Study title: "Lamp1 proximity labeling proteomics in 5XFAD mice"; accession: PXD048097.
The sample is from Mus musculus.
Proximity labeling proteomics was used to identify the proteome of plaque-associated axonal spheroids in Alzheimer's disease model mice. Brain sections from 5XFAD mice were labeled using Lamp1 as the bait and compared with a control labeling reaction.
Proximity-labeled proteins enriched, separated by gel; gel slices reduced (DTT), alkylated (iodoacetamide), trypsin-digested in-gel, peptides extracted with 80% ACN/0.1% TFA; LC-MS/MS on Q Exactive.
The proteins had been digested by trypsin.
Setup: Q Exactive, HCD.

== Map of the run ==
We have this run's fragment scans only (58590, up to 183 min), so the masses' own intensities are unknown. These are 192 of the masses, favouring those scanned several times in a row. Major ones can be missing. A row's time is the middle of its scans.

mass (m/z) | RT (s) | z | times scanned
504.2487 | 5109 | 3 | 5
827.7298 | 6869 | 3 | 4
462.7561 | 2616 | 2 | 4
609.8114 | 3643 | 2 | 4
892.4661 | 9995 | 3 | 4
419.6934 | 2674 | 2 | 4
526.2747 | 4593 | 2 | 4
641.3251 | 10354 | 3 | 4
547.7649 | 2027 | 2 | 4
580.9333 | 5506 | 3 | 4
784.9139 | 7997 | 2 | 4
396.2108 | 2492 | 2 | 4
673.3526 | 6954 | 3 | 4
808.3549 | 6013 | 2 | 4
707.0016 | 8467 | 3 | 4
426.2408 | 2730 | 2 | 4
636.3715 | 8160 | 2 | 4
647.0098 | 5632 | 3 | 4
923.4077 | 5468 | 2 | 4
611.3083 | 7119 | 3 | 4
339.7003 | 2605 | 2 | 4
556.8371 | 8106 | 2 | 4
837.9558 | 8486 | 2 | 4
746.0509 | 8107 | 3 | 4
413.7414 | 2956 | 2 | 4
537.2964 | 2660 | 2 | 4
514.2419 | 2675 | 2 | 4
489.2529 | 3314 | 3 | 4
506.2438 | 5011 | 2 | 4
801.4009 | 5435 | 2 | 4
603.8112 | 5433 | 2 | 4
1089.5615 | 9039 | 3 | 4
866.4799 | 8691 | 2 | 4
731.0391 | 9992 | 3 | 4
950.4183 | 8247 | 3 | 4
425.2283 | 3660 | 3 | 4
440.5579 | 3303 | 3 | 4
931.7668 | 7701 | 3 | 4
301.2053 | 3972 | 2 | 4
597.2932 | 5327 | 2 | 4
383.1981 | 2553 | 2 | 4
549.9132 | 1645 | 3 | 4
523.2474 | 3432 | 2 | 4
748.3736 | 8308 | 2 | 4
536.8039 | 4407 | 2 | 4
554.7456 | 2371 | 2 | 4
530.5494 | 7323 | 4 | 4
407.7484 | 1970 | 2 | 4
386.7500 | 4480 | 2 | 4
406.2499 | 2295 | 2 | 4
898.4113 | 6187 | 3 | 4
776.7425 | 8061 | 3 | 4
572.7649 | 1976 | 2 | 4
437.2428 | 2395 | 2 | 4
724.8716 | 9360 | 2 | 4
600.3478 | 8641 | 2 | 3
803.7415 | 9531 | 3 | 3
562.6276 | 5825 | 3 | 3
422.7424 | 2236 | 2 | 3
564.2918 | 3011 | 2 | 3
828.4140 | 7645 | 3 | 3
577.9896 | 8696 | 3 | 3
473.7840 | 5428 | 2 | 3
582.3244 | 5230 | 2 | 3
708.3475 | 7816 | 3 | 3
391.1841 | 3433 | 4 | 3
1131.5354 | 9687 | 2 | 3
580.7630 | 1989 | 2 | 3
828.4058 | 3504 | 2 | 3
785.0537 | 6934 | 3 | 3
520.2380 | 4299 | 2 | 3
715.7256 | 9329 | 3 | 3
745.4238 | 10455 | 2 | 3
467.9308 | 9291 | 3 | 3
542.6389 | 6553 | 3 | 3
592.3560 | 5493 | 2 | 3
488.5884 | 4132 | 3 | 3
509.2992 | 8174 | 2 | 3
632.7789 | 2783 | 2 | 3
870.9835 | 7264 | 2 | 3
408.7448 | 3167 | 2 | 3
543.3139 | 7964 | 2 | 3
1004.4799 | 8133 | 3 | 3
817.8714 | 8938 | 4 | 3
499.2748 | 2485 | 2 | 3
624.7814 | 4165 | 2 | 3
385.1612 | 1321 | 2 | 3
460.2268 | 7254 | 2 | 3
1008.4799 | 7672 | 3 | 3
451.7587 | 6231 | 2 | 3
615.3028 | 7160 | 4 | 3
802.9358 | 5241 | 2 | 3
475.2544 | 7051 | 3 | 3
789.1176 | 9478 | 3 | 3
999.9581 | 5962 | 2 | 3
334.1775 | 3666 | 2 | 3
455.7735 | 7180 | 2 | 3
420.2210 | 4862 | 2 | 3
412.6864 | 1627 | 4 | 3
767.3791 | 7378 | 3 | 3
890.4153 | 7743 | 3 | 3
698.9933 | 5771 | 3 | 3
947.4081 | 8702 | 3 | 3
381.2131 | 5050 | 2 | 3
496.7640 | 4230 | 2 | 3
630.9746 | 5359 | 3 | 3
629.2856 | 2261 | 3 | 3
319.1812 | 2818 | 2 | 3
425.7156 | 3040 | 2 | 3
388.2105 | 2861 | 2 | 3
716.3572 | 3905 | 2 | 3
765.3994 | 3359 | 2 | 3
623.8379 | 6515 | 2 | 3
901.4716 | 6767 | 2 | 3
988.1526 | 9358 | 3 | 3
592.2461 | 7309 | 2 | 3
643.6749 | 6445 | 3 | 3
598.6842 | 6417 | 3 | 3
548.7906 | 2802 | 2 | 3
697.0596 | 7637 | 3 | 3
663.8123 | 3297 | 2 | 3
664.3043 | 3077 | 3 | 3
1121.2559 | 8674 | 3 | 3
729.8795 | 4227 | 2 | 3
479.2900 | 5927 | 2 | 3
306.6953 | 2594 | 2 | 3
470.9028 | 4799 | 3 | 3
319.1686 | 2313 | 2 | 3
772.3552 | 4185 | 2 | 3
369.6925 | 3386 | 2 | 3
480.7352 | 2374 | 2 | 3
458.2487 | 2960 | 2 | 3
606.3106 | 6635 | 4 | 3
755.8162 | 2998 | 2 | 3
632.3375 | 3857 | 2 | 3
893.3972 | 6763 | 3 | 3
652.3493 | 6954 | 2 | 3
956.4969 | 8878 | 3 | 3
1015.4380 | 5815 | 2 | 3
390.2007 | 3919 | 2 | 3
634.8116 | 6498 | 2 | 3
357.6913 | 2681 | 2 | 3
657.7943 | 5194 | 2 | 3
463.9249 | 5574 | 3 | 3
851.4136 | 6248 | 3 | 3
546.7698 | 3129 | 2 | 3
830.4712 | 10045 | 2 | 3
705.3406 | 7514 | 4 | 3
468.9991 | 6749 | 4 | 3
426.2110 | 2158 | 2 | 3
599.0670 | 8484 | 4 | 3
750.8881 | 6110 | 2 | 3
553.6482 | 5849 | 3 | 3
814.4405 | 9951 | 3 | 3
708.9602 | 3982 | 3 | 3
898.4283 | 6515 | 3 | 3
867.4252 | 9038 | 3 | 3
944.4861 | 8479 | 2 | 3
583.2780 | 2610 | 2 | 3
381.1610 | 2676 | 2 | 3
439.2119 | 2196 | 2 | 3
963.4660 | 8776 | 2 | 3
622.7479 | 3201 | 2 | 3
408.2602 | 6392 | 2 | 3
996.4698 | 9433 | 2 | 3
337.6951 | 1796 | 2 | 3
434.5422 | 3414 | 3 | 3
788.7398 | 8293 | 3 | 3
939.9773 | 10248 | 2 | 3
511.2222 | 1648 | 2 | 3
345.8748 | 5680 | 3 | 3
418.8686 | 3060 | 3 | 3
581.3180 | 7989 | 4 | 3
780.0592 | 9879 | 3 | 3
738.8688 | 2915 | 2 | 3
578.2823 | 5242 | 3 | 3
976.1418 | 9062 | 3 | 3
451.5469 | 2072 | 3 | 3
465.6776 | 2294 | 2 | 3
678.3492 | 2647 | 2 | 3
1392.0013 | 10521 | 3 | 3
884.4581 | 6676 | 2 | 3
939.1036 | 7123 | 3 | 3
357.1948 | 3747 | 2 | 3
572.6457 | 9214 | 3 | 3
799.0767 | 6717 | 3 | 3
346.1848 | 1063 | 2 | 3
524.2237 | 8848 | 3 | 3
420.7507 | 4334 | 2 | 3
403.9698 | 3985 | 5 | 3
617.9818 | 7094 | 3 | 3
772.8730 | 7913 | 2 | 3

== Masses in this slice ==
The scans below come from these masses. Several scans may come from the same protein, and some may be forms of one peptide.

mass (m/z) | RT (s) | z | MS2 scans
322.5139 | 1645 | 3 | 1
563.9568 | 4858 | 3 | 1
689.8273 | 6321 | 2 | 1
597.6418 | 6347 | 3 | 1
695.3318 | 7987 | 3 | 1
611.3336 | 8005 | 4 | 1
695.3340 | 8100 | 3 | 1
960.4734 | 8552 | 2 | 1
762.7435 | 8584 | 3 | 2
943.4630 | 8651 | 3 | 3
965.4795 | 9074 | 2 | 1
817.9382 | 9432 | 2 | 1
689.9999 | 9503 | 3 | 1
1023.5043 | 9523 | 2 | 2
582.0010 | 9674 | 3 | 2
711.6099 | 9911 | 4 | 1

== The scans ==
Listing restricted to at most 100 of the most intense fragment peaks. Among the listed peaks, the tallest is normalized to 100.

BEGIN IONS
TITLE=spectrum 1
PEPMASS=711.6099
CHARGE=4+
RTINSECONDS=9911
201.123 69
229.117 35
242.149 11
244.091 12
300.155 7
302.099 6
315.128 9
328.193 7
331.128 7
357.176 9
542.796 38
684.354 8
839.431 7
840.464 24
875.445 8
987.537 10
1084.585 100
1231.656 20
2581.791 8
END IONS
Call: DILQDVLDADLSNEAFPFSTHQLVR (0.90)
Annotated peaks: 840.46 = y7 | 987.54 = y8 | 1084.59 = y9 | 542.80 = y9++ | 1231.66 = y10 | 229.12 = b2 | 684.35 = b6 | 201.12 = a2 | 242.15 = LQ internal | 244.09 = QD internal | 300.16 = LDA internal | 302.10 = DAD internal | 315.13 = NEA internal | 357.18 = LQD internal

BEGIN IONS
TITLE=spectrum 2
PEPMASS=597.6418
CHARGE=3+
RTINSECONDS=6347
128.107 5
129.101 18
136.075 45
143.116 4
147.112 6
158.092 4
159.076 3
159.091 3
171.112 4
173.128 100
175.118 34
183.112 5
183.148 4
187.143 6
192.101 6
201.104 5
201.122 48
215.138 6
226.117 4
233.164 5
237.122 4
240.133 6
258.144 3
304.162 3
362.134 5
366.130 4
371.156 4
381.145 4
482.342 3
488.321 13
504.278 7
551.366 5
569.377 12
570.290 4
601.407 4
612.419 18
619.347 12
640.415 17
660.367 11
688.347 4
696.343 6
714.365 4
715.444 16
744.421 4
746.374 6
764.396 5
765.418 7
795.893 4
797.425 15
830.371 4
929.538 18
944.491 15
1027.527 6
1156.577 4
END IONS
Call: TVVTGIEM(ox)FHK(fo)SLER (0.90)
Annotated peaks: 175.12 = y1 | 304.16 = y2 | 504.28 = y4 | 660.37 = y5 | 797.43 = y6 | 944.49 = y7 | 746.37 = y12++ | 795.89 = y13++ | 201.12 = b2 | 158.09 = y1-NH3 | 1027.53 = y8-CH4SO | 1156.58 = y9-CH4SO | 714.37 = y12-CH4SO++ | 183.11 = b2-H2O | 173.13 = a2 | 143.12 = GI-CO internal | 159.08 = TG internal | 171.11 = GI internal | 240.13 = VTG-H2O internal | 258.14 = VTG internal

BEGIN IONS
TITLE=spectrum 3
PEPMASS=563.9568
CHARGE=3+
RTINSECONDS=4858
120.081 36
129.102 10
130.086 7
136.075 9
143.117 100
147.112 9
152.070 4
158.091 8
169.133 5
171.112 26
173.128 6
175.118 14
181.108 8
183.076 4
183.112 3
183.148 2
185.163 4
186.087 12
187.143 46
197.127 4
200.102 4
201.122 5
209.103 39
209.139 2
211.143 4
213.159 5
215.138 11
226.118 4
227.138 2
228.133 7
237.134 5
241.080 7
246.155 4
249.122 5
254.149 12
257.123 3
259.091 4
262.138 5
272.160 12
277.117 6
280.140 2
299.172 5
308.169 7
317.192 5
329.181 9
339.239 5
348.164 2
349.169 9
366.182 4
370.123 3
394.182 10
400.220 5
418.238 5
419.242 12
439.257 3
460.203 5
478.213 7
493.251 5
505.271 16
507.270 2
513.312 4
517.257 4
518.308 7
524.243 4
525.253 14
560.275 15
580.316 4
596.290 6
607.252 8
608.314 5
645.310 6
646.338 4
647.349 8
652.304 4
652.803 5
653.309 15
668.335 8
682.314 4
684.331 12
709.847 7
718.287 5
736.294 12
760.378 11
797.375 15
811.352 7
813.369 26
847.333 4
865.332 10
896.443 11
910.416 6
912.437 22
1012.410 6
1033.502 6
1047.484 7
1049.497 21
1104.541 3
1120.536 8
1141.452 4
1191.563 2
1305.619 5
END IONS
Call: GITINAAH(ox)VEYSTAAR (0.65)
Annotated peaks: 175.12 = y1 | 246.16 = y2 | 317.19 = y3 | 418.24 = y4 | 505.27 = y5 | 668.34 = y6 | 797.38 = y7 | 896.44 = y8 | 1049.50 = y9 | 525.25 = y9++ | 1120.54 = y10 | 1191.56 = y11 | 596.29 = y11++ | 1305.62 = y12 | 653.31 = y12++ | 709.85 = y13++ | 760.38 = y14++ | 171.11 = b2 | 272.16 = b3 | 158.09 = y1-NH3 | 254.15 = b3-H2O | 143.12 = a2 | 257.12 = NAA internal | 299.17 = INA internal | 329.18 = TIN internal | 400.22 = TINA internal | 136.08 = imm Y

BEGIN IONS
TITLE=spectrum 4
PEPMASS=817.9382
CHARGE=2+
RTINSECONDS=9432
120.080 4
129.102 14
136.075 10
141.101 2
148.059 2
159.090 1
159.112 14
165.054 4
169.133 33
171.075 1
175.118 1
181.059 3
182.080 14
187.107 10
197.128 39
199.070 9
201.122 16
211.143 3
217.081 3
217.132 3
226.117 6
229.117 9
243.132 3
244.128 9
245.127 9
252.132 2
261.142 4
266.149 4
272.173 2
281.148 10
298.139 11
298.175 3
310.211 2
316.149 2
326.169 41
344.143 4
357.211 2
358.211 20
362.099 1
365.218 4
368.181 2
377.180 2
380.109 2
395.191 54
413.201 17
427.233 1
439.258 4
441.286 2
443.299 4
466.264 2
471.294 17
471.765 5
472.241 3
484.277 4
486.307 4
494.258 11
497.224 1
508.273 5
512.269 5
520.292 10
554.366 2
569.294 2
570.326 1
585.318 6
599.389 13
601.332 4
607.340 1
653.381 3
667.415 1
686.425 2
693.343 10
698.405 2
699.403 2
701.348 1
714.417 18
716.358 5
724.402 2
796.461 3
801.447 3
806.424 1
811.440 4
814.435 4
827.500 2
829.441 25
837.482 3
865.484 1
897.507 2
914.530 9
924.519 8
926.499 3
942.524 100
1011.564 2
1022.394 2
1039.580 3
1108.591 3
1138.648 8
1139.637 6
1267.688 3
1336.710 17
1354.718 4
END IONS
Call: DLDKPFLLPVESVY (0.99)
Annotated peaks: 182.08 = y1 | 281.15 = y2 | 368.18 = y3 | 497.22 = y4 | 693.34 = y6 | 806.42 = y7 | 229.12 = b2 | 344.14 = b3 | 472.24 = b4 | 569.29 = b5 | 716.36 = b6 | 829.44 = b7 | 942.52 = b8 | 471.77 = b8++ | 1039.58 = b9 | 520.29 = b9++ | 1138.65 = b10 | 1267.69 = b11 | 1354.72 = b12 | 924.52 = b8-H2O | 1336.71 = b12-H2O | 201.12 = a2 | 316.15 = a3 | 801.45 = a7 | 914.53 = a8 | 310.21 = LPV internal | 326.17 = PVE internal | 357.21 = LDK internal | 358.21 = PFL internal | 413.20 = PVES internal | 471.29 = PFLL internal | 486.31 = KPFL internal | 512.27 = PVESV internal | 667.42 = PFLLPV internal | 120.08 = imm F | 136.08 = imm Y

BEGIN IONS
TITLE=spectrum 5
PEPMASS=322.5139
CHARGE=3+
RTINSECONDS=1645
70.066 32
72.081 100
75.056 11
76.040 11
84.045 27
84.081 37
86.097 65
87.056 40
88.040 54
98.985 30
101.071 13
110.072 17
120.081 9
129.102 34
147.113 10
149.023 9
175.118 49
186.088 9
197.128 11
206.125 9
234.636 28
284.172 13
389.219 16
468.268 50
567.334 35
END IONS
Call: NGQVVGHVR (0.98)
Annotated peaks: 175.12 = y1 | 206.13 = y3++ | 468.27 = y4 | 234.64 = y4++ | 567.33 = y5 | 284.17 = y5++ | 389.22 = y7-NH3++ | 87.06 = a1 | 186.09 = GQ internal | 72.08 = imm V | 84.05 = imm Q-NH3 | 101.07 = imm Q | 110.07 = imm H

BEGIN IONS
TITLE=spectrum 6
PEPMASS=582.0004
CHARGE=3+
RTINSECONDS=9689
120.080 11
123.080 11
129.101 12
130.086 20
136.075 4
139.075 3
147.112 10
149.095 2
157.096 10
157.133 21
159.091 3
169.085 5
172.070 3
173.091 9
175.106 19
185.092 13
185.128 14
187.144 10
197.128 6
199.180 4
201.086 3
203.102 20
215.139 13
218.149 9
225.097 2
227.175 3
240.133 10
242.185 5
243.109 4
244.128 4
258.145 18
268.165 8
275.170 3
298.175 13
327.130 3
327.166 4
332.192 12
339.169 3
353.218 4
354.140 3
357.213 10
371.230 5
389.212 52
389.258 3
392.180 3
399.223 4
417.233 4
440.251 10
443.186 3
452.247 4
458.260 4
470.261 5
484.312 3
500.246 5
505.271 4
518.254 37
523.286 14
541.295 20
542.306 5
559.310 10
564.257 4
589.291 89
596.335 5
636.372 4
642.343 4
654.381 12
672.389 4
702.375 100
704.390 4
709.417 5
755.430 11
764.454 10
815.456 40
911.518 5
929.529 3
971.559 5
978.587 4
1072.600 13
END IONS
Call: TTLTAAITK(fo)ILAEGGGAK (0.90)
Annotated peaks: 147.11 = y1 | 218.15 = y2 | 275.17 = y3 | 332.19 = y4 | 389.21 = y5 | 518.25 = y6 | 589.29 = y7 | 702.38 = y8 | 815.46 = y9 | 1072.60 = y11 | 203.10 = b2 | 417.23 = b4 | 559.31 = b6 | 672.39 = b7 | 929.53 = b9 | 129.10 = y1-H2O | 130.09 = y1-NH3 | 258.15 = y3-NH3 | 500.25 = y6-H2O | 185.09 = b2-H2O | 298.18 = b3-H2O | 399.22 = b4-H2O | 470.26 = b5-H2O | 541.30 = b6-H2O | 654.38 = b7-H2O | 755.43 = b8-H2O | 911.52 = b9-H2O | 175.11 = a2 | 157.13 = AI-CO internal | 172.07 = GGG internal | 173.09 = TA internal | 185.13 = AI internal | 187.14 = TL-CO internal | 197.13 = TL-H2O internal | 199.18 = IL-CO internal | 201.09 = AE internal | 215.14 = TL internal | 227.18 = IL internal | 243.11 = GGGA internal | 244.13 = TAA internal | 353.22 = ITK(fo)-H2O internal | 357.21 = LTAA internal | 371.23 = ITK(fo) internal | 484.31 = ITK(fo)I internal

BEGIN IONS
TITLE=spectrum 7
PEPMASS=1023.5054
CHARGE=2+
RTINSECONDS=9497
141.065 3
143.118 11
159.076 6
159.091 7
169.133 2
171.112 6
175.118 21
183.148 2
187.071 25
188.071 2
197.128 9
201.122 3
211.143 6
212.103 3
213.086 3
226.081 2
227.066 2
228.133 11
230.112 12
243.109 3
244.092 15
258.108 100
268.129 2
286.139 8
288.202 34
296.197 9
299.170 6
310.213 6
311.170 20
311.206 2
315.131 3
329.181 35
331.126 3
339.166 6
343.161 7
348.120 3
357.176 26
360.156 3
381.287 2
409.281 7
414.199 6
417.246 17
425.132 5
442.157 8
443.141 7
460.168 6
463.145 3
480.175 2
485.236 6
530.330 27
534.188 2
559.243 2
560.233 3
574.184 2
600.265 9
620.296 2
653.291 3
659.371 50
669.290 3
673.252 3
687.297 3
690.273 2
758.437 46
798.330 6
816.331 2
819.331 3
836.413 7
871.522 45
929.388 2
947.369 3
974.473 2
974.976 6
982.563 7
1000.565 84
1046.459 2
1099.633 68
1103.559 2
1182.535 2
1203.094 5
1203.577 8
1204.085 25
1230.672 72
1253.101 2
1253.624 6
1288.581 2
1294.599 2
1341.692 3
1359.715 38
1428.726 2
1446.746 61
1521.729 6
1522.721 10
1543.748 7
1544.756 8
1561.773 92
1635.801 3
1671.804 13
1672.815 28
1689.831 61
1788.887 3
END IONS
Call: ADAVQDSEMVELVELEIR (0.99)
Annotated peaks: 175.12 = y1 | 288.20 = y2 | 417.25 = y3 | 530.33 = y4 | 659.37 = y5 | 758.44 = y6 | 871.52 = y7 | 1000.57 = y8 | 1099.63 = y9 | 1230.67 = y10 | 1359.72 = y11 | 1446.75 = y12 | 1561.77 = y13 | 1689.83 = y14 | 1788.89 = y15 | 187.07 = b2 | 258.11 = b3 | 357.18 = b4 | 485.24 = b5 | 600.27 = b6 | 687.30 = b7 | 816.33 = b8 | 947.37 = b9 | 982.56 = y8-H2O | 1428.73 = y12-H2O | 1544.76 = y13-NH3 | 1672.82 = y14-NH3 | 836.41 = y14-H2O++ | 339.17 = b4-H2O | 798.33 = b8-H2O | 159.08 = a2 | 230.11 = a3 | 329.18 = a4 | 143.12 = AV-CO internal | 171.11 = AV internal | 228.13 = VQ internal | 244.09 = QD internal | 286.14 = DAV internal | 299.17 = AVQ internal | 331.13 = QDS internal | 343.16 = VQD internal | 348.12 = SEM internal | 360.16 = EMV internal | 414.20 = DAVQ internal | 460.17 = QDSE internal | 463.15 = DSEM internal

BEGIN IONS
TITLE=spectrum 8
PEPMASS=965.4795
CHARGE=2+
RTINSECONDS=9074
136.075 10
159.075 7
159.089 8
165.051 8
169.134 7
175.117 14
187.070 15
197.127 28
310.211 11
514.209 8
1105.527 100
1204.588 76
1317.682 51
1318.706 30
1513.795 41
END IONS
Call: GEETPVIVGSALC(cam)ALEQ(deam)R (0.80)
Annotated peaks: 175.12 = y1 | 1105.53 = y10 | 1204.59 = y11 | 1317.68 = y12 | 1513.80 = y14 | 187.07 = b2 | 514.21 = b5 | 159.08 = a2 | 169.13 = PV-CO internal | 197.13 = PV internal | 310.21 = PVI internal

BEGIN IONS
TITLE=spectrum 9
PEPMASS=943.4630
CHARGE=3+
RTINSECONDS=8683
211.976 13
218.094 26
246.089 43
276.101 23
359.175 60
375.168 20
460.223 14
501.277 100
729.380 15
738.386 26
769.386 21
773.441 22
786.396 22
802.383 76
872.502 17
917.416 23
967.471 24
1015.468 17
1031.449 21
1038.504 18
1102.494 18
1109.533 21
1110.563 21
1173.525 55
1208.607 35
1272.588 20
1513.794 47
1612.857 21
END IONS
Call: NMITGTAPLDGC(cam)ILVVAANDGPM(ox)PQTR (0.90)
Annotated peaks: 501.28 = y4 | 802.38 = y7 | 917.42 = y8 | 1031.45 = y9 | 1102.49 = y10 | 1173.53 = y11 | 1272.59 = y12 | 246.09 = b2 | 359.18 = b3 | 460.22 = b4 | 786.40 = b8 | 738.39 = y7-CH4SO | 1109.53 = y11-CH4SO | 1208.61 = y12-CH4SO | 218.09 = a2

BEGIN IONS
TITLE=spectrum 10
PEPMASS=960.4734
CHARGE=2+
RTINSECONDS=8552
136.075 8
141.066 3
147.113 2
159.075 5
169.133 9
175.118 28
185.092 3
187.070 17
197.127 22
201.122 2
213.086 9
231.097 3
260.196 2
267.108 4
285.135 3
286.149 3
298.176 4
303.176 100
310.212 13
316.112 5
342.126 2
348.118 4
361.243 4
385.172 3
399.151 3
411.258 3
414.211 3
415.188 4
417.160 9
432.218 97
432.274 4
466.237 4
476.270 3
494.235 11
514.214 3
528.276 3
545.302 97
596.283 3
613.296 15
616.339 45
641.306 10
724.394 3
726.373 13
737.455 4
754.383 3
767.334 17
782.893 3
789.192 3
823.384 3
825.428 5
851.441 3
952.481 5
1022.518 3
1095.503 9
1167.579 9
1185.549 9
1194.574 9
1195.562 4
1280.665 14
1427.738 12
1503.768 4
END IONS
Call: GEETPVIVGSALC(triox)ALEQR (0.90)
Annotated peaks: 175.12 = y1 | 303.18 = y2 | 432.22 = y3 | 545.30 = y4 | 616.34 = y5 | 767.33 = y6 | 1095.50 = y10 | 1194.57 = y11 | 1503.77 = y14 | 187.07 = b2 | 316.11 = b3 | 417.16 = b4 | 514.21 = b5 | 825.43 = b8 | 286.15 = y2-NH3 | 414.21 = y3-H2O | 415.19 = y3-NH3 | 528.28 = y4-NH3 | 399.15 = b4-H2O | 1022.52 = b11-H2O | 159.08 = a2 | 169.13 = PV-CO internal | 197.13 = PV internal | 213.09 = ET-H2O internal | 231.10 = ET internal | 298.18 = TPV internal | 310.21 = PVI internal | 411.26 = TPVI internal

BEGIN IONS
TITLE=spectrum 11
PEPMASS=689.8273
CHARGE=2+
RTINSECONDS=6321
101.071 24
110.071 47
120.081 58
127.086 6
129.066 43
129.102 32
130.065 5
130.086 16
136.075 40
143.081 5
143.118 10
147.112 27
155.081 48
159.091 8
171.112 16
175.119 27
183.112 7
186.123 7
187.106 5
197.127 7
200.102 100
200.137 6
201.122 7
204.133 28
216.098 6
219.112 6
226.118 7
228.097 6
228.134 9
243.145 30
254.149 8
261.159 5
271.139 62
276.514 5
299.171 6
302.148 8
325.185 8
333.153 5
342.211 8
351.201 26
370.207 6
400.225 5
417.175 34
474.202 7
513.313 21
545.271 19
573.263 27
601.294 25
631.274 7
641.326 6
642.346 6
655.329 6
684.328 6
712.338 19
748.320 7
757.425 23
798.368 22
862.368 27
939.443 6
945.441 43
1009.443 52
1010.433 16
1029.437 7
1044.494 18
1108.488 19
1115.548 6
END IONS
Call: GAAAVFNM(ox)SYFGK (0.99)
Annotated peaks: 147.11 = y1 | 204.13 = y2 | 351.20 = y3 | 601.29 = y5 | 862.37 = y7 | 1009.44 = y8 | 129.07 = b2 | 200.10 = b3 | 271.14 = b4 | 370.21 = b5 | 129.10 = y1-H2O | 130.09 = y1-NH3 | 186.12 = y2-H2O | 187.11 = y2-NH3 | 684.33 = y6-CH4SO | 945.44 = y8-CH4SO | 1115.55 = y10-CH4SO | 1010.43 = b10-H2O | 101.07 = a2 | 243.15 = a4 | 342.21 = a5 | 143.08 = AA internal | 143.12 = AV-CO internal | 171.11 = AV internal | 120.08 = imm F | 136.08 = imm Y

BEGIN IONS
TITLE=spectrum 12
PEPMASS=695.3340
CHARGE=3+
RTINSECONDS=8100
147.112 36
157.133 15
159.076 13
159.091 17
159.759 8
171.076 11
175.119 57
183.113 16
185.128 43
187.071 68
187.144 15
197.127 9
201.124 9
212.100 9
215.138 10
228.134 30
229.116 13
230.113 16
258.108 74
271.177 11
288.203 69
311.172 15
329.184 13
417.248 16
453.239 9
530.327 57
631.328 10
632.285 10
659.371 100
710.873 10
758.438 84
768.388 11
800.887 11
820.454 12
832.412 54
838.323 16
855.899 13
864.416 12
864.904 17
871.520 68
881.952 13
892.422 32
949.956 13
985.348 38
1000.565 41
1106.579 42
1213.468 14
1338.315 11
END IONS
Against scan 7, the neutral mass is about 37.98 Da heavier. The peaks in common include that scan's y1, y2, y3, y4, y5, y6, y7 and y8. Shifted by that mass: scan 7's b9 to 985.35.
Call: ADAVQDSEM(ox)VELVELEIR + a sodium ion in place of a proton (+21.982 Da) (site open) (0.90)
Annotated peaks: 175.12 = y1 | 288.20 = y2 | 417.25 = y3 | 530.33 = y4 | 659.37 = y5 | 758.44 = y6 | 871.52 = y7 | 1000.57 = y8 | 864.42 = y14++ | 187.07 = b2 | 258.11 = b3 | 838.32 = b8 | 985.35 = b9 | 1213.47 = b11 | 271.18 = y2-NH3 | 832.41 = y14-CH4SO++ | 855.90 = y14-NH3++ | 159.08 = a2 | 230.11 = a3 | 228.13 = VQ internal

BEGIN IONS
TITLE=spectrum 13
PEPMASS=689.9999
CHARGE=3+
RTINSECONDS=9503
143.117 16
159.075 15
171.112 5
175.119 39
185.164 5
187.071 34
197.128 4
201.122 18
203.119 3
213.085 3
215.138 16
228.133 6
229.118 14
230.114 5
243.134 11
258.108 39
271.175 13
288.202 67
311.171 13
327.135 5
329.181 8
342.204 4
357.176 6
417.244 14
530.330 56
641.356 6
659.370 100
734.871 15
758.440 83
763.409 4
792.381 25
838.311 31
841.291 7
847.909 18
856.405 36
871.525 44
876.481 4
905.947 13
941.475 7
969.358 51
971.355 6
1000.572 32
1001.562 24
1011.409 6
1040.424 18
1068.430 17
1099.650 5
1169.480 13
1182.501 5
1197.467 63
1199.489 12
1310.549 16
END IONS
Compared with scan 12, the neutral mass is about 16.00 Da lighter. The peaks in common include that scan's y1, y2, y3, y4, y5, y6, y7 and y8. Shifted by that mass, divided by the ion's charge: that scan's b9 to 969.36, b11 to 1197.47, y14++ to 856.41.
Call: ADAVQDSEMVELVELEIR + a sodium ion in place of a proton (+21.982 Da) (site open) (0.90)
Annotated peaks: 175.12 = y1 | 288.20 = y2 | 417.24 = y3 | 530.33 = y4 | 659.37 = y5 | 758.44 = y6 | 871.53 = y7 | 1000.57 = y8 | 734.87 = y12++ | 792.38 = y13++ | 856.41 = y14++ | 905.95 = y15++ | 941.48 = y16++ | 187.07 = b2 | 258.11 = b3 | 357.18 = b4 | 838.31 = b8 | 969.36 = b9 | 1068.43 = b10 | 1197.47 = b11 | 1310.55 = b12 | 271.18 = y2-NH3 | 641.36 = y5-H2O | 847.91 = y14-NH3++ | 159.08 = a2 | 230.11 = a3 | 329.18 = a4 | 1040.42 = a10 | 1169.48 = a11 | 143.12 = AV-CO internal | 171.11 = AV internal | 201.12 = VE-CO internal | 215.14 = EL-CO internal | 228.13 = VQ internal | 229.12 = VE internal | 243.13 = EL internal | 342.20 = VEL internal

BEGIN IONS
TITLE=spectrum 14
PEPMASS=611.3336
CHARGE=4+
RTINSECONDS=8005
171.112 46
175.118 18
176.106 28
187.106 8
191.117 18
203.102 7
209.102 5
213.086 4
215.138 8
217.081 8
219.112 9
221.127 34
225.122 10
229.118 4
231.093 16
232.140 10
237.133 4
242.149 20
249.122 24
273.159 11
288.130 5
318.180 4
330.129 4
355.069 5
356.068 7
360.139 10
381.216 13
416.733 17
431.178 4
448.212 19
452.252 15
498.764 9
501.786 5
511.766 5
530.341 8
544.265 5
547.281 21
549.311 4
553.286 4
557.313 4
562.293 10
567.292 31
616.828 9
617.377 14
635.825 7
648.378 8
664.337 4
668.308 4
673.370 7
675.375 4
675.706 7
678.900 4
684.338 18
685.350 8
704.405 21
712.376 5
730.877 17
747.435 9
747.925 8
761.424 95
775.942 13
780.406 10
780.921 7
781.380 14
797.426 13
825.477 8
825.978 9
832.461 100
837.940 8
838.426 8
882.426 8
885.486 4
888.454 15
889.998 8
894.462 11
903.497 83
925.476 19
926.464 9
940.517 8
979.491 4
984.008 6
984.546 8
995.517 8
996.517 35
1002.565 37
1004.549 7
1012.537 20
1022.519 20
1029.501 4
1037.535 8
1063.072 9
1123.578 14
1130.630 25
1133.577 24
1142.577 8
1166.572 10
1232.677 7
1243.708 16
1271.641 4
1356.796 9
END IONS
Call: VAFTGSTEVGHLIQVAAGSSNLKR (0.99)
Annotated peaks: 175.12 = y1 | 530.34 = y4 | 617.38 = y5 | 704.41 = y6 | 761.42 = y7 | 381.22 = y7++ | 832.46 = y8 | 416.73 = y8++ | 903.50 = y9 | 452.25 = y9++ | 1002.57 = y10 | 501.79 = y10++ | 1130.63 = y11 | 1243.71 = y12 | 1356.80 = y13 | 678.90 = y13++ | 747.44 = y14++ | 775.94 = y15++ | 825.48 = y16++ | 890.00 = y17++ | 940.52 = y18++ | 1012.54 = y20++ | 675.38 = y20+++ | 1063.07 = y21++ | 171.11 = b2 | 318.18 = b3 | 664.34 = b7 | 885.49 = y9-H2O | 984.55 = y10-H2O | 557.31 = y11-NH3++ | 797.43 = b16-NH3++ | 191.12 = AF-CO internal | 219.11 = AF internal | 221.13 = FT-CO internal | 229.12 = EV internal | 249.12 = FT internal | 675.71 = y20+++ M+1 | 825.98 = y16++ M+1
Looks chimeric with: LQVEHTVTEEITDVDLVHAQIHVSEGR, 5+, precursor 611.71. Ions: 232.14 = y2 | 242.15 = b2 | 448.21 = y4 | 547.28 = y5 | 684.34 = y6 | 925.48 = y8 | 996.52 = y9 | 1133.58 = y10 | 1166.57 = b10

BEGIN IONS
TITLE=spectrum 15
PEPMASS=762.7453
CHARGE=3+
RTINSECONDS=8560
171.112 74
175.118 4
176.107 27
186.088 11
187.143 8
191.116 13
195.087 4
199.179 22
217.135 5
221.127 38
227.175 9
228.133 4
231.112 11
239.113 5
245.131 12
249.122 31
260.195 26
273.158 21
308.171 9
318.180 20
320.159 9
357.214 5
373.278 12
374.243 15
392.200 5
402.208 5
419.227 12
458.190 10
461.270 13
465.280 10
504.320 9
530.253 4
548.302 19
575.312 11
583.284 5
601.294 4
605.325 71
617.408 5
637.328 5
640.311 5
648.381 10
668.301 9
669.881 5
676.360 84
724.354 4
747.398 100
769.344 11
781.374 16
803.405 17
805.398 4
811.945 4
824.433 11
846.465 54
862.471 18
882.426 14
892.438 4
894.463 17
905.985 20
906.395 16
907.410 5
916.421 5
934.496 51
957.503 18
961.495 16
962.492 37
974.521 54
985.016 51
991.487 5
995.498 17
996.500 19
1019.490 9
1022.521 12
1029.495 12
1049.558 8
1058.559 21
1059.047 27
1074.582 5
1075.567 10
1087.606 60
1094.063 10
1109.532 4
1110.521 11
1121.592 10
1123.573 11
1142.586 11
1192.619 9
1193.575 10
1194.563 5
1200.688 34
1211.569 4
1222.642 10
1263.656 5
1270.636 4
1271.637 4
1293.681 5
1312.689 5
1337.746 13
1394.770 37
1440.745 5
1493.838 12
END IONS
Against scan 14, the neutral mass is about 156.09 Da lighter. The peaks in common include that scan's b2 and b3. Shifted by that mass: scan 14's y4 to 374.24 (y3 here), y6 to 548.30 (y5 here), y7 to 605.33 (y6 here), y8 to 676.36 (y7 here), y9 to 747.40 (y8 here).
Call: VAFTGSTEVGHLIQVAAGSSNLK (0.90)
Annotated peaks: 260.20 = y2 | 374.24 = y3 | 461.27 = y4 | 548.30 = y5 | 605.33 = y6 | 676.36 = y7 | 747.40 = y8 | 846.47 = y9 | 974.52 = y10 | 1087.61 = y11 | 1200.69 = y12 | 1337.75 = y13 | 1394.77 = y14 | 1493.84 = y15 | 811.95 = y16++ | 862.47 = y17++ | 905.99 = y18++ | 934.50 = y19++ | 985.02 = y20++ | 1058.56 = y21++ | 1094.06 = y22++ | 171.11 = b2 | 318.18 = b3 | 419.23 = b4 | 892.44 = b9 | 1312.69 = b13 | 1440.75 = b14 | 357.21 = y3-NH3 | 957.50 = y10-NH3 | 1049.56 = y21-H2O++ | 195.09 = GH internal | 199.18 = LI-CO internal | 221.13 = FT-CO internal | 227.18 = LI internal | 228.13 = QV internal | 231.11 = FT-H2O internal | 249.12 = FT internal | 308.17 = GHL internal | 320.16 = AFT internal

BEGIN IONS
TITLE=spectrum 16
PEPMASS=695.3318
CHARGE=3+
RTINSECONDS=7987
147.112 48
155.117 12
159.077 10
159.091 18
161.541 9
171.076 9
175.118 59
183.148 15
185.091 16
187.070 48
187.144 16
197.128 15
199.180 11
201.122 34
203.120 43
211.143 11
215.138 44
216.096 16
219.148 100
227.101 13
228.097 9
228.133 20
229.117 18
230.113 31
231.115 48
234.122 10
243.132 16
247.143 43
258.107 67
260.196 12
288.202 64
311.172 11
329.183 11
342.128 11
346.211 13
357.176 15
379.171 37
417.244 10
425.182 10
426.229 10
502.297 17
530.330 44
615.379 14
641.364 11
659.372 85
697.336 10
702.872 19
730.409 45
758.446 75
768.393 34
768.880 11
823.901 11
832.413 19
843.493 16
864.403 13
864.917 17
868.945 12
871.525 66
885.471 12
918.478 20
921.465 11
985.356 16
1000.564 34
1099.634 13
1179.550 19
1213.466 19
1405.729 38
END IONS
Same precursor as scan 12, but 2 min earlier. The peaks in common include that scan's y2, y3, y4, y5, y6, y7, y8 and y14++.
Call: ADAVQDSEM(ox)VELVELEIR, carrying a sodium ion in place of a proton (+21.982 Da) at an undetermined site (0.90)
Annotated peaks: 175.12 = y1 | 288.20 = y2 | 417.24 = y3 | 530.33 = y4 | 659.37 = y5 | 758.45 = y6 | 871.53 = y7 | 1000.56 = y8 | 1099.63 = y9 | 864.40 = y14++ | 187.07 = b2 | 258.11 = b3 | 357.18 = b4 | 985.36 = b9 | 1213.47 = b11 | 641.36 = y5-H2O | 832.41 = y14-CH4SO++ | 159.08 = a2 | 230.11 = a3 | 329.18 = a4

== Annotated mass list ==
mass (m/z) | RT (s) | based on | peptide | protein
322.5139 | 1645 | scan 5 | NGQVVGHVR | Sardh
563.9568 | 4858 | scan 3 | GITINAAH(ox)VEYSTAAR (uncertain) | Tufm, if the peptide is right
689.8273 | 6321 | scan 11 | GAAAVFNM(ox)SYFGK | Sardh
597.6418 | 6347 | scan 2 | TVVTGIEM(ox)FHK(fo)SLER | Tufm
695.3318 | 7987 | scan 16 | ADAVQDSEM(ox)VELVELEIR plus a sodium ion in place of a proton (+21.982 Da), site not determined | Tufm
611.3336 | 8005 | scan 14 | VAFTGSTEVGHLIQVAAGSSNLKR | Aldh2
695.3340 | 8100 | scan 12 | ADAVQDSEM(ox)VELVELEIR with a sodium ion in place of a proton (+21.982 Da) (unlocalised) | Tufm
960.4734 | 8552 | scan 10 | GEETPVIVGSALC(triox)ALEQR | Tufm
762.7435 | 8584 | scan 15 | VAFTGSTEVGHLIQVAAGSSNLK | Aldh2
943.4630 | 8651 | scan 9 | NMITGTAPLDGC(cam)ILVVAANDGPM(ox)PQTR | Tufm
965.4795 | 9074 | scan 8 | GEETPVIVGSALC(cam)ALEQ(deam)R (uncertain) | Tufm, if the peptide is right
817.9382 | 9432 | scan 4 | DLDKPFLLPVESVY | Tufm
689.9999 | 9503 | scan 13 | ADAVQDSEMVELVELEIR, carrying a sodium ion in place of a proton (+21.982 Da) at an undetermined site | Tufm
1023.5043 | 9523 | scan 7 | ADAVQDSEMVELVELEIR | Tufm
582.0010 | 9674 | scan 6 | TTLTAAITK(fo)ILAEGGGAK | Tufm
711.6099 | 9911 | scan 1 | DILQDVLDADLSNEAFPFSTHQLVR | Sardh

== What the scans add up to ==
- Scans 1, 5 and 11: 3 peptides of Sarcosine dehydrogenase, mitochondrial (Sardh, Q99LB7). These scans cover residues 567-579, 693-717 and 846-854 of its 919 residues.
- Scans 2, 4, 6, 7, 9, 10, 12, 13 and 16: 6 peptides of Elongation factor Tu, mitochondrial (Tufm, Q8BFR5). These scans cover residues 71-88, 136-162, 183-200, 210-227, 253-266 and 301-315 of its 452 residues. Scans 3 and 8 may belong here too.
- Scans 14 and 15: 2 peptides of Aldehyde dehydrogenase, mitochondrial (Aldh2, P47738). These scans cover residues 260-283 of its 519 residues.